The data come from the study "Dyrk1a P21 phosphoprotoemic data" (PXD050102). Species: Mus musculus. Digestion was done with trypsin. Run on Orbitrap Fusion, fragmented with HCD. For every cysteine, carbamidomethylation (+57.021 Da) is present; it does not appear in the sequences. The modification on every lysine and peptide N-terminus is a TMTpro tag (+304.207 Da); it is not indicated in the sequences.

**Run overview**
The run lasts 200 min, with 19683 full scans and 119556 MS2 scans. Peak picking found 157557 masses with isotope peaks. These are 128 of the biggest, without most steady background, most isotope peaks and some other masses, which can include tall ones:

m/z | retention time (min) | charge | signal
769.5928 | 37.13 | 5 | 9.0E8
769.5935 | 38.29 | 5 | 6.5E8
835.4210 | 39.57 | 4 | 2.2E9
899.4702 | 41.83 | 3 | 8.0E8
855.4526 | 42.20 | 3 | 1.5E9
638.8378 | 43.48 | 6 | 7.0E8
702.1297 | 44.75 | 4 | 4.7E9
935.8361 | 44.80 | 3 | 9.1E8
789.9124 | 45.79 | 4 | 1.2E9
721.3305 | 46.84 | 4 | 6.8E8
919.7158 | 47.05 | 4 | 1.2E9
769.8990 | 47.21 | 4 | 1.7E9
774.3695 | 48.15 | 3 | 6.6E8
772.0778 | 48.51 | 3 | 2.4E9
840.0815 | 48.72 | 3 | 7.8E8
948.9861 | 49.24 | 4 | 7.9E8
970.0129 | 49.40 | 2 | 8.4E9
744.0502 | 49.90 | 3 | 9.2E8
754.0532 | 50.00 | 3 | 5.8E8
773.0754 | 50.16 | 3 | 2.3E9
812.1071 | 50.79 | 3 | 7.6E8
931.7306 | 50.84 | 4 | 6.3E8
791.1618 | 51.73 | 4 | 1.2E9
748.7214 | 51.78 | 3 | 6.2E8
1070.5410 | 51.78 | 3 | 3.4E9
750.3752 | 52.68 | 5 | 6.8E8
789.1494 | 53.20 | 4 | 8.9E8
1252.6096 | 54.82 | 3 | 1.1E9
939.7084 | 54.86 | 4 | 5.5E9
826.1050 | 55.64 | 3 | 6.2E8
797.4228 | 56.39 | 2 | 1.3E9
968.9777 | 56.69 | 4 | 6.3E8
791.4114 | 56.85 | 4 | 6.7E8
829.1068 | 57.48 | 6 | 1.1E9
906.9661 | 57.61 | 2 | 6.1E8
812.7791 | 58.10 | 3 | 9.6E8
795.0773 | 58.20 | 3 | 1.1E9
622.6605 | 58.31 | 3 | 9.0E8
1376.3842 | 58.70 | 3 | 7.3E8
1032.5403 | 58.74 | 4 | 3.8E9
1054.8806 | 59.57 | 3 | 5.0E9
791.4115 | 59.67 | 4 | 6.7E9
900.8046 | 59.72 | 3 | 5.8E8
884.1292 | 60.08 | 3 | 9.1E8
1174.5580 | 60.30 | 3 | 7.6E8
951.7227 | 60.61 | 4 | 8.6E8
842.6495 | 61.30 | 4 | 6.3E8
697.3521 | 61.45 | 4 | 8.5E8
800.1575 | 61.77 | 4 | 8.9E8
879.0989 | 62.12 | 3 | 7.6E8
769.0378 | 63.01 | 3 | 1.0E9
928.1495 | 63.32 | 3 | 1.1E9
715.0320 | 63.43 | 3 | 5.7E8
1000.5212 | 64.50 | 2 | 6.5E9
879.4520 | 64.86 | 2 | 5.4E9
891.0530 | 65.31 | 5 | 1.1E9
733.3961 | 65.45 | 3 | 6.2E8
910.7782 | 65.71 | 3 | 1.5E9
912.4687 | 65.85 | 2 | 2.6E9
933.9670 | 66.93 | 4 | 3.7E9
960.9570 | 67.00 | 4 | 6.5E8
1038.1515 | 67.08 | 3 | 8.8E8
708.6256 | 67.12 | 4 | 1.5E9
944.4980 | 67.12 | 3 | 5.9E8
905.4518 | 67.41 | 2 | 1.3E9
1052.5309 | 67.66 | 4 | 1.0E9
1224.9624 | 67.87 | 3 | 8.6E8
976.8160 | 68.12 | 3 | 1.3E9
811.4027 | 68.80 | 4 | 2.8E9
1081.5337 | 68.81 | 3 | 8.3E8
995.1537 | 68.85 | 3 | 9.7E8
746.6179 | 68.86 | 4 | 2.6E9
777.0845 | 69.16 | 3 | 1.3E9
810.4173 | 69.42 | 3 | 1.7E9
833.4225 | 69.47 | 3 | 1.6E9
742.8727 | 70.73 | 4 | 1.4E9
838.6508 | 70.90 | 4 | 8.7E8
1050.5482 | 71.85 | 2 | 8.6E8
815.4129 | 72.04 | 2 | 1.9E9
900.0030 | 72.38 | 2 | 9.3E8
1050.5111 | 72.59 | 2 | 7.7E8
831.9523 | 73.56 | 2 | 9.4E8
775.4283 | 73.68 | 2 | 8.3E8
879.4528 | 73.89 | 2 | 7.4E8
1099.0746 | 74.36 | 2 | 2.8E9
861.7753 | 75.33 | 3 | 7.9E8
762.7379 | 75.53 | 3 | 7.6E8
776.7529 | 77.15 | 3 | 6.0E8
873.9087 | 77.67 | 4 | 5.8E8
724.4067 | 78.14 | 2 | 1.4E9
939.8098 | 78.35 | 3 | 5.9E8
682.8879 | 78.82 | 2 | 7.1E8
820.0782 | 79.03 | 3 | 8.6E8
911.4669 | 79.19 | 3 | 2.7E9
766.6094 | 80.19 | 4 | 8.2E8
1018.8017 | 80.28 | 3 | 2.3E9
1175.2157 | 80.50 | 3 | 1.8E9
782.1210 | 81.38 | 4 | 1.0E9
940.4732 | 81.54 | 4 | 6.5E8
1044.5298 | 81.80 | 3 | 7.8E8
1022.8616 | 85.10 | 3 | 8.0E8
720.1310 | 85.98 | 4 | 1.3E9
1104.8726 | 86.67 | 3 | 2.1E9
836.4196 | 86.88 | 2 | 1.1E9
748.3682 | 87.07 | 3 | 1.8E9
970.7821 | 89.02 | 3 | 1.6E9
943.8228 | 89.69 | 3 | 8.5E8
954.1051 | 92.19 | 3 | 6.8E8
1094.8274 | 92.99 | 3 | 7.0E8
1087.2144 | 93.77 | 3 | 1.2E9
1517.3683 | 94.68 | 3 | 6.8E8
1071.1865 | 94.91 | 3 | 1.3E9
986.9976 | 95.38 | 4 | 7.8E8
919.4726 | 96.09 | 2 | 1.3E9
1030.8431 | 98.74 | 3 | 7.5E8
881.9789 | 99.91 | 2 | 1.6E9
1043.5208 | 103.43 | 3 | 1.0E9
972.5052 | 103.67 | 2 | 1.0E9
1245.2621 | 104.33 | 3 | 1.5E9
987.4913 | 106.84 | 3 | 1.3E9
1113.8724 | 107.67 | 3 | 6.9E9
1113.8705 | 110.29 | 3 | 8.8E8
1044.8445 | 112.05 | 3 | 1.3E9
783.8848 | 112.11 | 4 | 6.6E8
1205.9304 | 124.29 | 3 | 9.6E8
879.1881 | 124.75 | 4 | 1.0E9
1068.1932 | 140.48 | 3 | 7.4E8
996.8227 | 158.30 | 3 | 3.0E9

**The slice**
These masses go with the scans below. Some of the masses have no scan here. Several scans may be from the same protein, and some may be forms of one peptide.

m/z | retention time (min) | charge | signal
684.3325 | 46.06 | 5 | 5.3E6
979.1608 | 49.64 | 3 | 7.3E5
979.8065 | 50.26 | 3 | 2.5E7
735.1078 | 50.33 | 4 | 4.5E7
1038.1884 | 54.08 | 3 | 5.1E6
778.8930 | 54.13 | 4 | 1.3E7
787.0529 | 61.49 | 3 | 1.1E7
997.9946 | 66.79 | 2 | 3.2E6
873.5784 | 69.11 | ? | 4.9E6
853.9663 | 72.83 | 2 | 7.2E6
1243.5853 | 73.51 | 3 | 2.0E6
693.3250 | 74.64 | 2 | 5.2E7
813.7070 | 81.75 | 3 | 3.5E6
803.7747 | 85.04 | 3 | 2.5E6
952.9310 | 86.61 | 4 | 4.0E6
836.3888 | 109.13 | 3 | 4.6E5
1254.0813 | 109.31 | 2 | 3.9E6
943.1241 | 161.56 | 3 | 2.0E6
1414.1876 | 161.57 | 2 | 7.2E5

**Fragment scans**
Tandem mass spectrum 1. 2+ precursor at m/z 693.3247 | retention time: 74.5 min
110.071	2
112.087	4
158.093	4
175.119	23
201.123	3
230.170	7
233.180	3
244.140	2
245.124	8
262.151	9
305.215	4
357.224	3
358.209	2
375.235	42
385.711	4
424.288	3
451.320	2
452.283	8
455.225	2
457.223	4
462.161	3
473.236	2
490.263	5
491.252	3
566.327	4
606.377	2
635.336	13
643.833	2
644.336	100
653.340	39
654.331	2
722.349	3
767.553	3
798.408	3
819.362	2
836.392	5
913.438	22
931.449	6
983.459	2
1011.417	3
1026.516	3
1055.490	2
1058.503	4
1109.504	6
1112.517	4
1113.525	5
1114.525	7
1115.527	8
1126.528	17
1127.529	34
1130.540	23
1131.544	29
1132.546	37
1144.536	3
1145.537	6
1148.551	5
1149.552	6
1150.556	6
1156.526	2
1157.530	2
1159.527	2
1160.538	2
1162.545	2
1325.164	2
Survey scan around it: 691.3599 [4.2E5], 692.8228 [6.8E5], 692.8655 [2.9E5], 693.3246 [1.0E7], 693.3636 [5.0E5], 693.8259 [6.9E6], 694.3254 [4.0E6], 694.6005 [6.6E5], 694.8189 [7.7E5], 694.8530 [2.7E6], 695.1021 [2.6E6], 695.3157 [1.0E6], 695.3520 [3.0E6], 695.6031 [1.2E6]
Annotation:
175.119 → y1
262.151 → y2
375.235 → y3
490.263 → y4
452.283 → b1
566.327 → b2
1011.417 → b5
158.093 → y1-NH3
244.140 → y2-H2O
245.124 → y2-NH3
357.224 → y3-H2O
358.209 → y3-NH3
473.236 → y4-NH3
722.349 → y6-H3PO4
836.392 → y7-H3PO4
798.408 → b4-H3PO4
913.438 → b5-H3PO4
1026.516 → b6-H3PO4
424.288 → a1
644.336 → precursor-H3PO4^2+
201.123 → internal-IS
112.087 → imm R-NH3
305.215 → whole tag
ID: FNS[Phospho]YDISR [99%]

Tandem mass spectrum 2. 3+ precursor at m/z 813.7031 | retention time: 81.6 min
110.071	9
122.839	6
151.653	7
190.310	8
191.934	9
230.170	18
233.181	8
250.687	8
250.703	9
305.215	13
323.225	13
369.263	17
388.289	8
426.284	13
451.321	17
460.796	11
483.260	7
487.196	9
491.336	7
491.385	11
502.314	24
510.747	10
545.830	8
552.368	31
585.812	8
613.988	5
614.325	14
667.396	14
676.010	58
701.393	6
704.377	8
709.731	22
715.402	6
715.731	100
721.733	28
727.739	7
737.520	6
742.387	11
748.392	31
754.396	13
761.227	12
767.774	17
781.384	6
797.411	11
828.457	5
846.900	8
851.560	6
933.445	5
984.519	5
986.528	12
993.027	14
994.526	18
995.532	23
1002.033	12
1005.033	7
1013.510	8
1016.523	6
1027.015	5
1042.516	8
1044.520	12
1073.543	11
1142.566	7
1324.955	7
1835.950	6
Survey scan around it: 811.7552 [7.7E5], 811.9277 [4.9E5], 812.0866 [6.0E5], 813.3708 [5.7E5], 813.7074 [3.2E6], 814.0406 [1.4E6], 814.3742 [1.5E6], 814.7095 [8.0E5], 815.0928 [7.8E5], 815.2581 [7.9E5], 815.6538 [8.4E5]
Annotation:
451.321 → y1
552.368 → y2
667.396 → y3
1016.523 → y6
1073.543 → y7
737.520 → b1
369.263 → b1^2+
851.560 → b2
426.284 → b2^2+
1142.566 → y8-H3PO4
460.796 → b3-H3PO4^2+
305.215 → whole tag
ID: KNS[Phospho]T[Phospho]S[Phospho]GSDFDTK [95%]

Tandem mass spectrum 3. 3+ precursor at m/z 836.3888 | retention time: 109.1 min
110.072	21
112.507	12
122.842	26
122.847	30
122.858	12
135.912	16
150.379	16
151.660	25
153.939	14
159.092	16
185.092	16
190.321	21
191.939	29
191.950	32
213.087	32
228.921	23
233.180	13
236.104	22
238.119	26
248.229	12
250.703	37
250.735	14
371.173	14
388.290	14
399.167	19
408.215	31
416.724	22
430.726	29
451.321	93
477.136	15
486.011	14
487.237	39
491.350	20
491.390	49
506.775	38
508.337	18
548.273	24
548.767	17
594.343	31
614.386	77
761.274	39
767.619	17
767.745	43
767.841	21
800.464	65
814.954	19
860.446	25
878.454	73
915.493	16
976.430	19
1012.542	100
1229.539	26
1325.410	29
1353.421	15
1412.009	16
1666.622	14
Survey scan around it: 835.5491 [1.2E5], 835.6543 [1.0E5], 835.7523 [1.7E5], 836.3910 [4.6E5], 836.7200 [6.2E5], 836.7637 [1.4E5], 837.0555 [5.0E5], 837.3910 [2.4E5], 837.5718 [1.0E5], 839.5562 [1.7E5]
Annotation:
451.321 → y1
614.386 → y2
800.464 → y3
915.493 → y4
1012.542 → y5
506.775 → y5^2+
594.343 → b3
976.430 → b6
878.454 → b6-H3PO4
1229.539 → b9-H3PO4
399.167 → internal-PDW
159.092 → imm W
ID: TTSTS[Phospho]NPSS[Phospho]PAPDWYK [30%]; TTST[Phospho]SNPSS[Phospho]PAPDWYK [30%]; TTST[Phospho]SNPS[Phospho]SPAPDWYK [15%]; TTSTS[Phospho]NPS[Phospho]SPAPDWYK [15%]

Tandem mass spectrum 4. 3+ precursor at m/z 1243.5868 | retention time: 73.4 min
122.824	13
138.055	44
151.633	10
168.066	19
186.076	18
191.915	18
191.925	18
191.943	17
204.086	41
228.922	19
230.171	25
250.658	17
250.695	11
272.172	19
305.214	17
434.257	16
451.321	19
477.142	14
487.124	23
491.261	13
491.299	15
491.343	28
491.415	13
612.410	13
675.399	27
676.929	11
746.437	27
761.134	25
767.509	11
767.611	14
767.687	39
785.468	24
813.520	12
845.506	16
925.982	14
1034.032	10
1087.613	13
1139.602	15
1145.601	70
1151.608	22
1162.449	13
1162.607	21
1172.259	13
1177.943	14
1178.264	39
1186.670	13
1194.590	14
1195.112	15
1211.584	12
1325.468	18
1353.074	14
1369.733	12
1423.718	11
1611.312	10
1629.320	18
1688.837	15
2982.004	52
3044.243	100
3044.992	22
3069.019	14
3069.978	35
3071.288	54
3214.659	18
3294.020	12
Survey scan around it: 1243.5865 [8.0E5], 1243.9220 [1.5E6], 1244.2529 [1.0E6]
Annotation:
272.172 → y2
612.410 → y5^2+
676.929 → y6^2+
925.982 → y10^2+
434.257 → b1
675.399 → b3
746.437 → b4
845.506 → b5
1087.613 → b7
1186.670 → b8
1369.733 → b10-H3PO4
305.214 → whole tag
ID: EQLAVNQVNS[Phospho]ES[Phospho]DS[Phospho]DSEESKKPR [60%]; EQLAVNQVNS[Phospho]ES[Phospho]DSDS[Phospho]EESKKPR [25%]; none of these [15%]

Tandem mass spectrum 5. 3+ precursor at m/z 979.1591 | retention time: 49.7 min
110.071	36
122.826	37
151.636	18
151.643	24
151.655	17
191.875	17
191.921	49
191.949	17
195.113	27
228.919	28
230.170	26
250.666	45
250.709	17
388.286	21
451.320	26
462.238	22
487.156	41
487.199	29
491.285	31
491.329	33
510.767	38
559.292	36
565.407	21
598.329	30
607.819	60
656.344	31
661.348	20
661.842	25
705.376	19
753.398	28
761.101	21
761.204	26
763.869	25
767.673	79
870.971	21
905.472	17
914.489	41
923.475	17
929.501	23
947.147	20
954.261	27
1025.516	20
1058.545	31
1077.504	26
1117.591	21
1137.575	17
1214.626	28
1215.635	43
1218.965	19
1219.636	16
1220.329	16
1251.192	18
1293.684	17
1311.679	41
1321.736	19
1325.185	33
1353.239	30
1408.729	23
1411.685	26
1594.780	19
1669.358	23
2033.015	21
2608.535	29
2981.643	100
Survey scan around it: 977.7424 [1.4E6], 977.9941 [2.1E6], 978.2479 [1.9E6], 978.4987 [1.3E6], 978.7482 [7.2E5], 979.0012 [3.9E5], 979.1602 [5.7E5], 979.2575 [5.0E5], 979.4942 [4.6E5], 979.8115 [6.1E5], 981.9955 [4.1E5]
Annotation:
923.475 → y9
462.238 → y9^2+
510.767 → y10^2+
1117.591 → y11
559.292 → y11^2+
1214.626 → y12
607.819 → y12^2+
1311.679 → y13
656.344 → y13^2+
1408.729 → y14
753.398 → y15^2+
1077.504 → b7
763.869 → b12^2+
905.472 → y9-H2O
1293.684 → y13-H2O
1411.685 → b11-H2O
1215.635 → y12 isotope
ID: ARS[Phospho]SYGAPPSAPPPPPPPPPQGGSQR picked at isotope +1 [85%]; none of these [15%]

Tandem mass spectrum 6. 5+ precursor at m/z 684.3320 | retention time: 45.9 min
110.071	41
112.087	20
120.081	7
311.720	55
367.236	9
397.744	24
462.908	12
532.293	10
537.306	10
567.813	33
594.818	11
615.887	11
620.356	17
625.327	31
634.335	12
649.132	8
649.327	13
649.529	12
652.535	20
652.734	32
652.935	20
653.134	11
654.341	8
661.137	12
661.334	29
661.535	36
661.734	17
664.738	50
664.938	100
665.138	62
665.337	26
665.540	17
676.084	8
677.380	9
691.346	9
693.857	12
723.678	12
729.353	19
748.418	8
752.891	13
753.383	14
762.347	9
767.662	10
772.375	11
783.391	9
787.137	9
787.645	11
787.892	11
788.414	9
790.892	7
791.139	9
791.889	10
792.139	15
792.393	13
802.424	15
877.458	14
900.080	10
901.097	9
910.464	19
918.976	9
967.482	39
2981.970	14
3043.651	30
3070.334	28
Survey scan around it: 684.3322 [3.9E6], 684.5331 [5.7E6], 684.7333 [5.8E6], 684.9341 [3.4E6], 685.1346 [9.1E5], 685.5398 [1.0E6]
Annotation:
620.356 → b3
677.380 → b4
748.418 → b5
877.458 → b6
634.335 → b9^2+
625.327 → b9-H2O^2+
752.891 → b12-H3PO4^2+
802.424 → b13-H3PO4^2+
910.464 → b15-H3PO4^2+
967.482 → b16-H3PO4^2+
110.071 → imm H
112.087 → imm R-NH3
120.081 → imm F
ID: SLDGAEFSRPAS[Phospho]VSENHDAGPEGDKR picked at isotope +1 [60%]; SLDGAEFS[Phospho]RPASVSENHDAGPEGDKR picked at isotope +1 [20%]; none of these [20%]

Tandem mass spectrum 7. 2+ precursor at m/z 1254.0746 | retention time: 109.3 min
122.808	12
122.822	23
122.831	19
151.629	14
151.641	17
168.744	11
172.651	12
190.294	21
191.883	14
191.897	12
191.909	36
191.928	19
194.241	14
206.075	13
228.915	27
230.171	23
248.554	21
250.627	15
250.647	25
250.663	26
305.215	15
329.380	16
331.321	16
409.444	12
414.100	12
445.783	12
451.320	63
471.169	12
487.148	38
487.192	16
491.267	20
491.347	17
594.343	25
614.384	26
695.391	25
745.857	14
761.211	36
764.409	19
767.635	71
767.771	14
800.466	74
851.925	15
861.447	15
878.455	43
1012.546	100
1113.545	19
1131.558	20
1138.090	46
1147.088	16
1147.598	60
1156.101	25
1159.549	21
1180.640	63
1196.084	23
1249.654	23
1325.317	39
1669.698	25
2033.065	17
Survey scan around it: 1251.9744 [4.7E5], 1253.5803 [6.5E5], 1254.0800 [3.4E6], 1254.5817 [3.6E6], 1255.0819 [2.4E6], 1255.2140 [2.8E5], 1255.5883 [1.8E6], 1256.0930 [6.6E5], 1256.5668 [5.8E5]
Annotation:
451.320 → y1
614.384 → y2
800.466 → y3
1012.546 → y5
1180.640 → y7
594.343 → b3
695.391 → b4
1249.654 → y8-H3PO4
764.409 → b5-H3PO4
878.455 → b6-H3PO4
305.215 → whole tag
ID: TTSTS[Phospho]NPSS[Phospho]PAPDWYK [85%]; TTSTSNPS[Phospho]S[Phospho]PAPDWYK [10%]

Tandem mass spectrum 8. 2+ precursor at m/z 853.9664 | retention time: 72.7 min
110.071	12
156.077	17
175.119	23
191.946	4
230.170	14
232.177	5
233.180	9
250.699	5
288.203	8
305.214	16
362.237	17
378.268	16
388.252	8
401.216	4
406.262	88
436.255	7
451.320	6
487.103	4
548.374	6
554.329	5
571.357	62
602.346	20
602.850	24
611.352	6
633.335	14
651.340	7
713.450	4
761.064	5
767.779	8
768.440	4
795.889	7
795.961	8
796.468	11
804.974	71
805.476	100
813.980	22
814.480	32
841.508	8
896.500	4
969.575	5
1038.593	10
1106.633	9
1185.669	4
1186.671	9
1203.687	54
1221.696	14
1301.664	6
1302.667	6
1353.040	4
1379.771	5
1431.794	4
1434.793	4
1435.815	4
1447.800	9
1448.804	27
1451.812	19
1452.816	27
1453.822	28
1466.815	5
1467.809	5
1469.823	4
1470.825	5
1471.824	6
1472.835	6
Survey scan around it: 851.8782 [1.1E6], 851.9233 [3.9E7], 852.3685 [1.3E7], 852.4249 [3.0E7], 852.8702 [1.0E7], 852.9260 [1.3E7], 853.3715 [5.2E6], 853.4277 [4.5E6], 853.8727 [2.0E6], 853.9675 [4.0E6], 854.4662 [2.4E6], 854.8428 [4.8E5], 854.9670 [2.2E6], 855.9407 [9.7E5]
Annotation:
175.119 → y1
288.203 → y2
571.357 → y5
1301.664 → y11
651.340 → y11^2+
406.262 → b1
713.450 → b4
841.508 → b5
969.575 → b6
554.329 → y5-NH3
768.440 → y7-H3PO4
896.500 → y8-H3PO4
1106.633 → y10-H3PO4
1203.687 → y11-H3PO4
602.346 → y11-H3PO4^2+
1038.593 → b7-H3PO4
378.268 → a1
804.974 → precursor-H3PO4^2+
436.255 → internal-PPLQ
305.214 → whole tag
602.850 → y11-H3PO4^2+ isotope
805.476 → precursor-H3PO4^2+ isotope
1302.667 → y11 isotope
ID: TPPLQQS[Phospho]PSVIR [99%]

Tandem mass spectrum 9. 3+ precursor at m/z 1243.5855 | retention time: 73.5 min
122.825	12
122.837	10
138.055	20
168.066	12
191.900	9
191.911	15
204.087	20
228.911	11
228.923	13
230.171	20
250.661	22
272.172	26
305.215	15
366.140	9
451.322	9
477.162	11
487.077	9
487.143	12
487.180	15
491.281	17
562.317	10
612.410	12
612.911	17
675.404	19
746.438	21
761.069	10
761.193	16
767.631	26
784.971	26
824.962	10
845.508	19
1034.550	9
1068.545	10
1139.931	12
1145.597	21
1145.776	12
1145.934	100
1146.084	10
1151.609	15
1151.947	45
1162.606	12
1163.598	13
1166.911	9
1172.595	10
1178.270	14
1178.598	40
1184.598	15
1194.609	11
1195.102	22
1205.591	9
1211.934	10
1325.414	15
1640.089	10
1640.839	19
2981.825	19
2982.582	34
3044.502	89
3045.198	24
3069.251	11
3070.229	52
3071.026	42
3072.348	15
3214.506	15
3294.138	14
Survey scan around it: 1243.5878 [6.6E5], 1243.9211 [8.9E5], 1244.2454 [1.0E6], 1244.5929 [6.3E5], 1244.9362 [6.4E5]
Annotation:
272.172 → y2
612.410 → y5^2+
784.971 → y8^2+
562.317 → b2
675.404 → b3
746.438 → b4
845.508 → b5
305.215 → whole tag
612.911 → y5^2+ isotope
ID: EQLAVNQVNS[Phospho]ES[Phospho]DS[Phospho]DSEESKKPR [35%]; EQLAVNQVNSES[Phospho]DS[Phospho]DS[Phospho]EESKKPR [5%]; EQLAVNQVNS[Phospho]ESDS[Phospho]DS[Phospho]EESKKPR [5%]; EQLAVNQVNS[Phospho]ES[Phospho]DSDS[Phospho]EESKKPR [5%]; none of these [50%]

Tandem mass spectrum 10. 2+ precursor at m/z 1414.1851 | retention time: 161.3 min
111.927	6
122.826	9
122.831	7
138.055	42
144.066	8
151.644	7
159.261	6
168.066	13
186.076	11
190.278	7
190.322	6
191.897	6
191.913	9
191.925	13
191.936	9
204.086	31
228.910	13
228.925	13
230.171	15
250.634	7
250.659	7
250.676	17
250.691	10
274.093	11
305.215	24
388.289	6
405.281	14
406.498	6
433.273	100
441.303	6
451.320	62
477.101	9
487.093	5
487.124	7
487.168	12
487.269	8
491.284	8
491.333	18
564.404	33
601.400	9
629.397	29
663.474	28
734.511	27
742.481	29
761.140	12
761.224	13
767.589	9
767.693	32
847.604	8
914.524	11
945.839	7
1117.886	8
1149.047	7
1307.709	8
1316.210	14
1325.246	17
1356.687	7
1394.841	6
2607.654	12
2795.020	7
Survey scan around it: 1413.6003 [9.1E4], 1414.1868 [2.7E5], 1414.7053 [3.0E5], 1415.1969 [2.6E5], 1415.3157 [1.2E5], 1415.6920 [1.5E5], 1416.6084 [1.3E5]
Annotation:
451.320 → y1
564.404 → y2
663.474 → y3
734.511 → y4
433.273 → b1
629.397 → b3
742.481 → b4
914.524 → b6
405.281 → a1
601.400 → a3
305.215 → whole tag
ID: QPVIGDQNS[Phospho]DS[Phospho]DEMLAVLK [99%]

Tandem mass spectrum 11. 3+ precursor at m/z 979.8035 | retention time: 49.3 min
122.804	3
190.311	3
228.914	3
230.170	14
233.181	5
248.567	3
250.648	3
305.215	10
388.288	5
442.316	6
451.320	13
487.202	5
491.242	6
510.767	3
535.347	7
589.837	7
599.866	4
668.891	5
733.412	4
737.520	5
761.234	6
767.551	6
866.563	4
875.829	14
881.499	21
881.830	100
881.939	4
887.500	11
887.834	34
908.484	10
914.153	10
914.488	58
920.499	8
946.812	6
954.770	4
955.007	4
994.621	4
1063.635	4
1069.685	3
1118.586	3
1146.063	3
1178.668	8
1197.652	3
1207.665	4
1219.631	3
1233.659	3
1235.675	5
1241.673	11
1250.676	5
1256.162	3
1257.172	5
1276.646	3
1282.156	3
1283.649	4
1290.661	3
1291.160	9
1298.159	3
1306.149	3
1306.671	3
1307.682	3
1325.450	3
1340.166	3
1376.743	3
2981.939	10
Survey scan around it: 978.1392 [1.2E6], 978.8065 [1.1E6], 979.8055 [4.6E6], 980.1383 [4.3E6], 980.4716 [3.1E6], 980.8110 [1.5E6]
Annotation:
451.320 → y1
442.316 → y2^2+
1069.685 → y4
535.347 → y4^2+
599.866 → y5^2+
737.520 → b1
866.563 → b2
994.621 → b3
1276.646 → b5
1063.635 → b4-H3PO4
1178.668 → b5-H3PO4
589.837 → b5-H3PO4^2+
305.215 → whole tag
ID: KEQS[Phospho]DES[Phospho]S[Phospho]EGEKK [90%]

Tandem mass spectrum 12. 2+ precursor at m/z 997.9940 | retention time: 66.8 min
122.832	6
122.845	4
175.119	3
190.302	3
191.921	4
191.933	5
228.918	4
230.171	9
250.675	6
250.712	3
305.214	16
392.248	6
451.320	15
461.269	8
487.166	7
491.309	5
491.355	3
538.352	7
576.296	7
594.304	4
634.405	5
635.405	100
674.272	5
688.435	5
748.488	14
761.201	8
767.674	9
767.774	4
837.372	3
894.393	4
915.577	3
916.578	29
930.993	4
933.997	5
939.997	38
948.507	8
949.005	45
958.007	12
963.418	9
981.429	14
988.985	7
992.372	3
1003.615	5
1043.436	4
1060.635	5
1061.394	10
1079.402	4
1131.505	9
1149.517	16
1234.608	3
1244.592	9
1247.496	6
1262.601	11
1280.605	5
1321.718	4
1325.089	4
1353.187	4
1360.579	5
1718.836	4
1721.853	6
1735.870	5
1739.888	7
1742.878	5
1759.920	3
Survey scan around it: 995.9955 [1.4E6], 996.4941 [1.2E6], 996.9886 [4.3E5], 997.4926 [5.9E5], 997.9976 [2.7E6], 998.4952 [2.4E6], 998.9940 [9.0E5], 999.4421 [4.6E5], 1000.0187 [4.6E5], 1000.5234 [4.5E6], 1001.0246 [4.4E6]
Annotation:
451.320 → y1
538.352 → y2
635.405 → y3
748.488 → y4
916.578 → y6
1003.615 → y7
1060.635 → y8
1321.718 → y10
392.248 → b1
674.272 → b3
992.372 → b6
1079.402 → b7
1247.496 → b9
1360.579 → b10
461.269 → b2-H3PO4
576.296 → b3-H3PO4
837.372 → b5-H3PO4
894.393 → b6-H3PO4
981.429 → b7-H3PO4
1061.394 → b7-H2O
1149.517 → b9-H3PO4
1262.601 → b10-H3PO4
949.005 → precursor-H3PO4^2+
988.985 → precursor-H2O^2+
305.214 → whole tag
ID: SS[Phospho]DTCGSPALPSK [95%]

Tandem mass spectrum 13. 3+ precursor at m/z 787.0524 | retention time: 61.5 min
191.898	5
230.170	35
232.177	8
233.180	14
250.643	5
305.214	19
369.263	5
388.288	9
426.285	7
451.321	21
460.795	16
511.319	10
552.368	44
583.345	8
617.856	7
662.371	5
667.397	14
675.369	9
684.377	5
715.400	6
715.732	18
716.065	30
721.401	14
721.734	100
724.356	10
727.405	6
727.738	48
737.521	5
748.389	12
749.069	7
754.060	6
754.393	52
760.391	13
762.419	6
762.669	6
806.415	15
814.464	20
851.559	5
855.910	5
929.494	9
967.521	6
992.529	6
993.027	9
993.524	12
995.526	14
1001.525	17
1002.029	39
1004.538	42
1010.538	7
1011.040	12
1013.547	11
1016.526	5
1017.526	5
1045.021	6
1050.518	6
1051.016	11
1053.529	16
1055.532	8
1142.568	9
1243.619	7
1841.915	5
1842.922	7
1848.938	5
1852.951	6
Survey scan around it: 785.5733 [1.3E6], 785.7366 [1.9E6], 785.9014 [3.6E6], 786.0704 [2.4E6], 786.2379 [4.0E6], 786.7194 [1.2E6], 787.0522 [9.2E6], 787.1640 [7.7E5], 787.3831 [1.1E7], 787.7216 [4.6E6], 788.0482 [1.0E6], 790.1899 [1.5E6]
Compared with scan 2, this peptide measures about 79.95 Da lighter. Shared peaks include scan 2's b1, b1^2+, b2, b2^2+, y1, y2 and y3.
Annotation:
451.321 → y1
552.368 → y2
667.397 → y3
814.464 → y4
929.494 → y5
737.521 → b1
369.263 → b1^2+
851.559 → b2
426.285 → b2^2+
1055.532 → y7-H3PO4
1142.568 → y8-H3PO4
1243.619 → y9-H3PO4
1001.525 → b3-NH3
460.795 → b3-H3PO4^2+
511.319 → b4-H3PO4^2+
583.345 → b6-H3PO4^2+
724.356 → b8-H3PO4^2+
754.393 → precursor-H3PO4^3+
305.214 → whole tag
ID: KNS[Phospho]TSGS[Phospho]DFDTK [75%]; KNS[Phospho]TS[Phospho]GSDFDTK [20%]

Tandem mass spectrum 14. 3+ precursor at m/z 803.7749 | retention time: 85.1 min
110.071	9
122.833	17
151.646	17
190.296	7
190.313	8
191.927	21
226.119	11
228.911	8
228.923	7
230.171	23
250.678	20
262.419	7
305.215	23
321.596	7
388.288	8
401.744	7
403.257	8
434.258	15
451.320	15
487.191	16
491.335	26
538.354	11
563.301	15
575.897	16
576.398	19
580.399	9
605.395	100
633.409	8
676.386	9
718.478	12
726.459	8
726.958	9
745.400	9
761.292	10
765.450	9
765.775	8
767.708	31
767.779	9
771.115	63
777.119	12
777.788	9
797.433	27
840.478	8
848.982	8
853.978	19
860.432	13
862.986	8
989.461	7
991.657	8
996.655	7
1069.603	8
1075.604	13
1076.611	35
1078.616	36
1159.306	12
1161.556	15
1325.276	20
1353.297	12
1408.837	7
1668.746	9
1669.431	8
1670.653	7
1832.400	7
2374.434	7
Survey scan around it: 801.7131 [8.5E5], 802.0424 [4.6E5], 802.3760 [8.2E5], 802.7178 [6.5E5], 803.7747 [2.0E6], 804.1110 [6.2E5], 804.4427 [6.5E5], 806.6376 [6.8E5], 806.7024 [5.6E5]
Annotation:
451.320 → y1
605.395 → y3
718.478 → y4
575.897 → y5^2+
633.409 → y6^2+
726.459 → y8^2+
434.258 → b1
563.301 → b2
676.386 → b3
745.400 → b4-H3PO4
860.432 → b5-H3PO4
1161.556 → b8-H3PO4
797.433 → b9-H3PO4^2+
853.978 → b10-H3PO4^2+
771.115 → precursor-H3PO4^3+
305.215 → whole tag
576.398 → y5^2+ isotope
726.958 → y8^2+ isotope
ID: EELS[Phospho]DSVDKLPGK [98%]

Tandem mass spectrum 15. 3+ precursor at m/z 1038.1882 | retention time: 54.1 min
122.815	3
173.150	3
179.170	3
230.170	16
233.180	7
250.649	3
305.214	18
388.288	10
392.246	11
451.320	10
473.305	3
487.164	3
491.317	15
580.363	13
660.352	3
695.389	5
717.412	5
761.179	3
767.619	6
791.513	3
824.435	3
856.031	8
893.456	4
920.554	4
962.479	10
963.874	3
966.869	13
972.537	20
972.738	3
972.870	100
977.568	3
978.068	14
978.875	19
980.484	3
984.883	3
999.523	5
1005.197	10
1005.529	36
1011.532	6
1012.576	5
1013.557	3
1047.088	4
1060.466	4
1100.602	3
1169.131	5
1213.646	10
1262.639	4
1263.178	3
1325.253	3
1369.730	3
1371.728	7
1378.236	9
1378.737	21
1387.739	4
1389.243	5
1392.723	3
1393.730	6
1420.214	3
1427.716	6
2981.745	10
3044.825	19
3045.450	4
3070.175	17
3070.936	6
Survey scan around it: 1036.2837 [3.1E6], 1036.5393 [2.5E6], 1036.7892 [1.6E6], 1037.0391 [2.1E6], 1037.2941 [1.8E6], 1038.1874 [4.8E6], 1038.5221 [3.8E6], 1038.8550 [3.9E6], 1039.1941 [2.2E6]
Annotation:
451.320 → y1
580.363 → y2
695.389 → y3
824.435 → y4
392.246 → b1
491.317 → b2
717.412 → b4
791.513 → b6^2+
856.031 → b7^2+
920.554 → b8^2+
978.068 → b9^2+
893.456 → y5-H3PO4
1060.466 → y6-H3PO4
1262.639 → y13-H3PO4^2+
473.305 → b2-H2O
1012.576 → b10-H3PO4^2+
1005.529 → precursor-H3PO4^3+
305.214 → whole tag
ID: SVPEKKEEDS[Phospho]S[Phospho]EDEK [99%]

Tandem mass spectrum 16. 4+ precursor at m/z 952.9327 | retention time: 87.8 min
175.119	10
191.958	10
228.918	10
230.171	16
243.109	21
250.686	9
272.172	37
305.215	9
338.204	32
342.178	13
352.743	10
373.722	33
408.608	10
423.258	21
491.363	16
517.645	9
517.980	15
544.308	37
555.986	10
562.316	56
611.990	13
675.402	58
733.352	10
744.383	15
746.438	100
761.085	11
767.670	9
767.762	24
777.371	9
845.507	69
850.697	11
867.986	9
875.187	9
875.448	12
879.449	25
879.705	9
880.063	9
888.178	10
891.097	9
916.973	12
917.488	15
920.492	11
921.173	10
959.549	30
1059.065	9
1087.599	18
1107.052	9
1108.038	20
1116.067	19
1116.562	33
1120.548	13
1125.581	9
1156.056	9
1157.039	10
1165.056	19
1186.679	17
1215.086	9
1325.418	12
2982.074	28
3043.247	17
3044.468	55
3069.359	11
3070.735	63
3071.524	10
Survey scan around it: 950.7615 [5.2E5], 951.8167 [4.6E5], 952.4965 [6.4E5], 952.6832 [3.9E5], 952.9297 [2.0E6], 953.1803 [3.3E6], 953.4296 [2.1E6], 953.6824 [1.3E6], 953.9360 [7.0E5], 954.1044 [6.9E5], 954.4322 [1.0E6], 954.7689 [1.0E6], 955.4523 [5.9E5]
Annotation:
175.119 → y1
272.172 → y2
352.743 → y3^2+
562.316 → b2
675.402 → b3
746.438 → b4
845.507 → b5
959.549 → b6
1186.679 → b8
916.973 → y10-H3PO4^2+
544.308 → b2-H2O
342.178 → internal-VNQ
305.215 → whole tag
ID: EQLAVNQVNS[Phospho]ES[Phospho]DS[Phospho]DSEES[Phospho]KKPR [35%]; EQLAVNQVNS[Phospho]ES[Phospho]DSDS[Phospho]EES[Phospho]KKPR [30%]; EQLAVNQVNS[Phospho]ES[Phospho]DS[Phospho]DS[Phospho]EESKKPR [25%]

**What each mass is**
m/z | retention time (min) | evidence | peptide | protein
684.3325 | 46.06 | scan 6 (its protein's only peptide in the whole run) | SLDGAEFSRPAS[Phospho]VSENHDAGPEGDKR picked at isotope +1 (site uncertain) | Epb41l1 (rests on one peptide)
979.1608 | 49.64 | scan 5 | ARS[Phospho]SYGAPPSAPPPPPPPPPQGGSQR picked at isotope +1 | Tmem121b
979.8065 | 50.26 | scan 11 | KEQS[Phospho]DES[Phospho]S[Phospho]EGEKK | Atrx
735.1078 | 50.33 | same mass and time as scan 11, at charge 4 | KEQS[Phospho]DES[Phospho]S[Phospho]EGEKK | Atrx
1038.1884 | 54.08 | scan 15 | SVPEKKEEDS[Phospho]S[Phospho]EDEK | Atrx
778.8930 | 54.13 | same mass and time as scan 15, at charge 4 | SVPEKKEEDS[Phospho]S[Phospho]EDEK | Atrx
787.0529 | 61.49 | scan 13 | KNS[Phospho]TSGS[Phospho]DFDTK (site uncertain) | Atrx
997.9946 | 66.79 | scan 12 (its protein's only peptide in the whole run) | SS[Phospho]DTCGSPALPSK | Apbb1ip (rests on one peptide)
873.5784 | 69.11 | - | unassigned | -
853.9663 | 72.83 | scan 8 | TPPLQQS[Phospho]PSVIR | Dennd5a
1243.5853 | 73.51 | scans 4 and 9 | EQLAVNQVNS[Phospho]ES[Phospho]DS[Phospho]DSEESKKPR (site uncertain) | Atrx
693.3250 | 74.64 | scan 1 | FNS[Phospho]YDISR | Dennd5a
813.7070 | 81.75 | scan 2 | KNS[Phospho]T[Phospho]S[Phospho]GSDFDTK | Atrx
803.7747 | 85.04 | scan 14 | EELS[Phospho]DSVDKLPGK | Atrx
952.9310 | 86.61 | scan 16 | EQLAVNQVNS[Phospho]ES[Phospho]DS[Phospho]DSEES[Phospho]KKPR (site uncertain) | Atrx
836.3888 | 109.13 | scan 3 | TTSTS[Phospho]NPSS[Phospho]PAPDWYK (site uncertain) | Atrx
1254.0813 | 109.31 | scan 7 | TTSTS[Phospho]NPSS[Phospho]PAPDWYK (site uncertain) | Atrx
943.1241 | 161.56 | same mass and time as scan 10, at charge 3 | QPVIGDQNS[Phospho]DS[Phospho]DEMLAVLK | Atrx
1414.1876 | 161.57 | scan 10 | QPVIGDQNS[Phospho]DS[Phospho]DEMLAVLK | Atrx

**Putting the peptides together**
- Scans 1 and 8: 2 peptides of DENN domain-containing protein 5A (Dennd5a, Q6PAL8). These scans cover residues 191-198 and 1079-1090 of its 1287 residues.
- Scans 2, 3, 4, 7, 10, 11, 13, 14, 15 and 16: 7 peptides of Transcriptional regulator ATRX (Atrx, Q61687). These scans cover residues 709-727, 764-775, 819-833, 950-962, 1038-1050, 1300-1322 and 1971-1986 of its 2476 residues. Scan 9 may belong here too.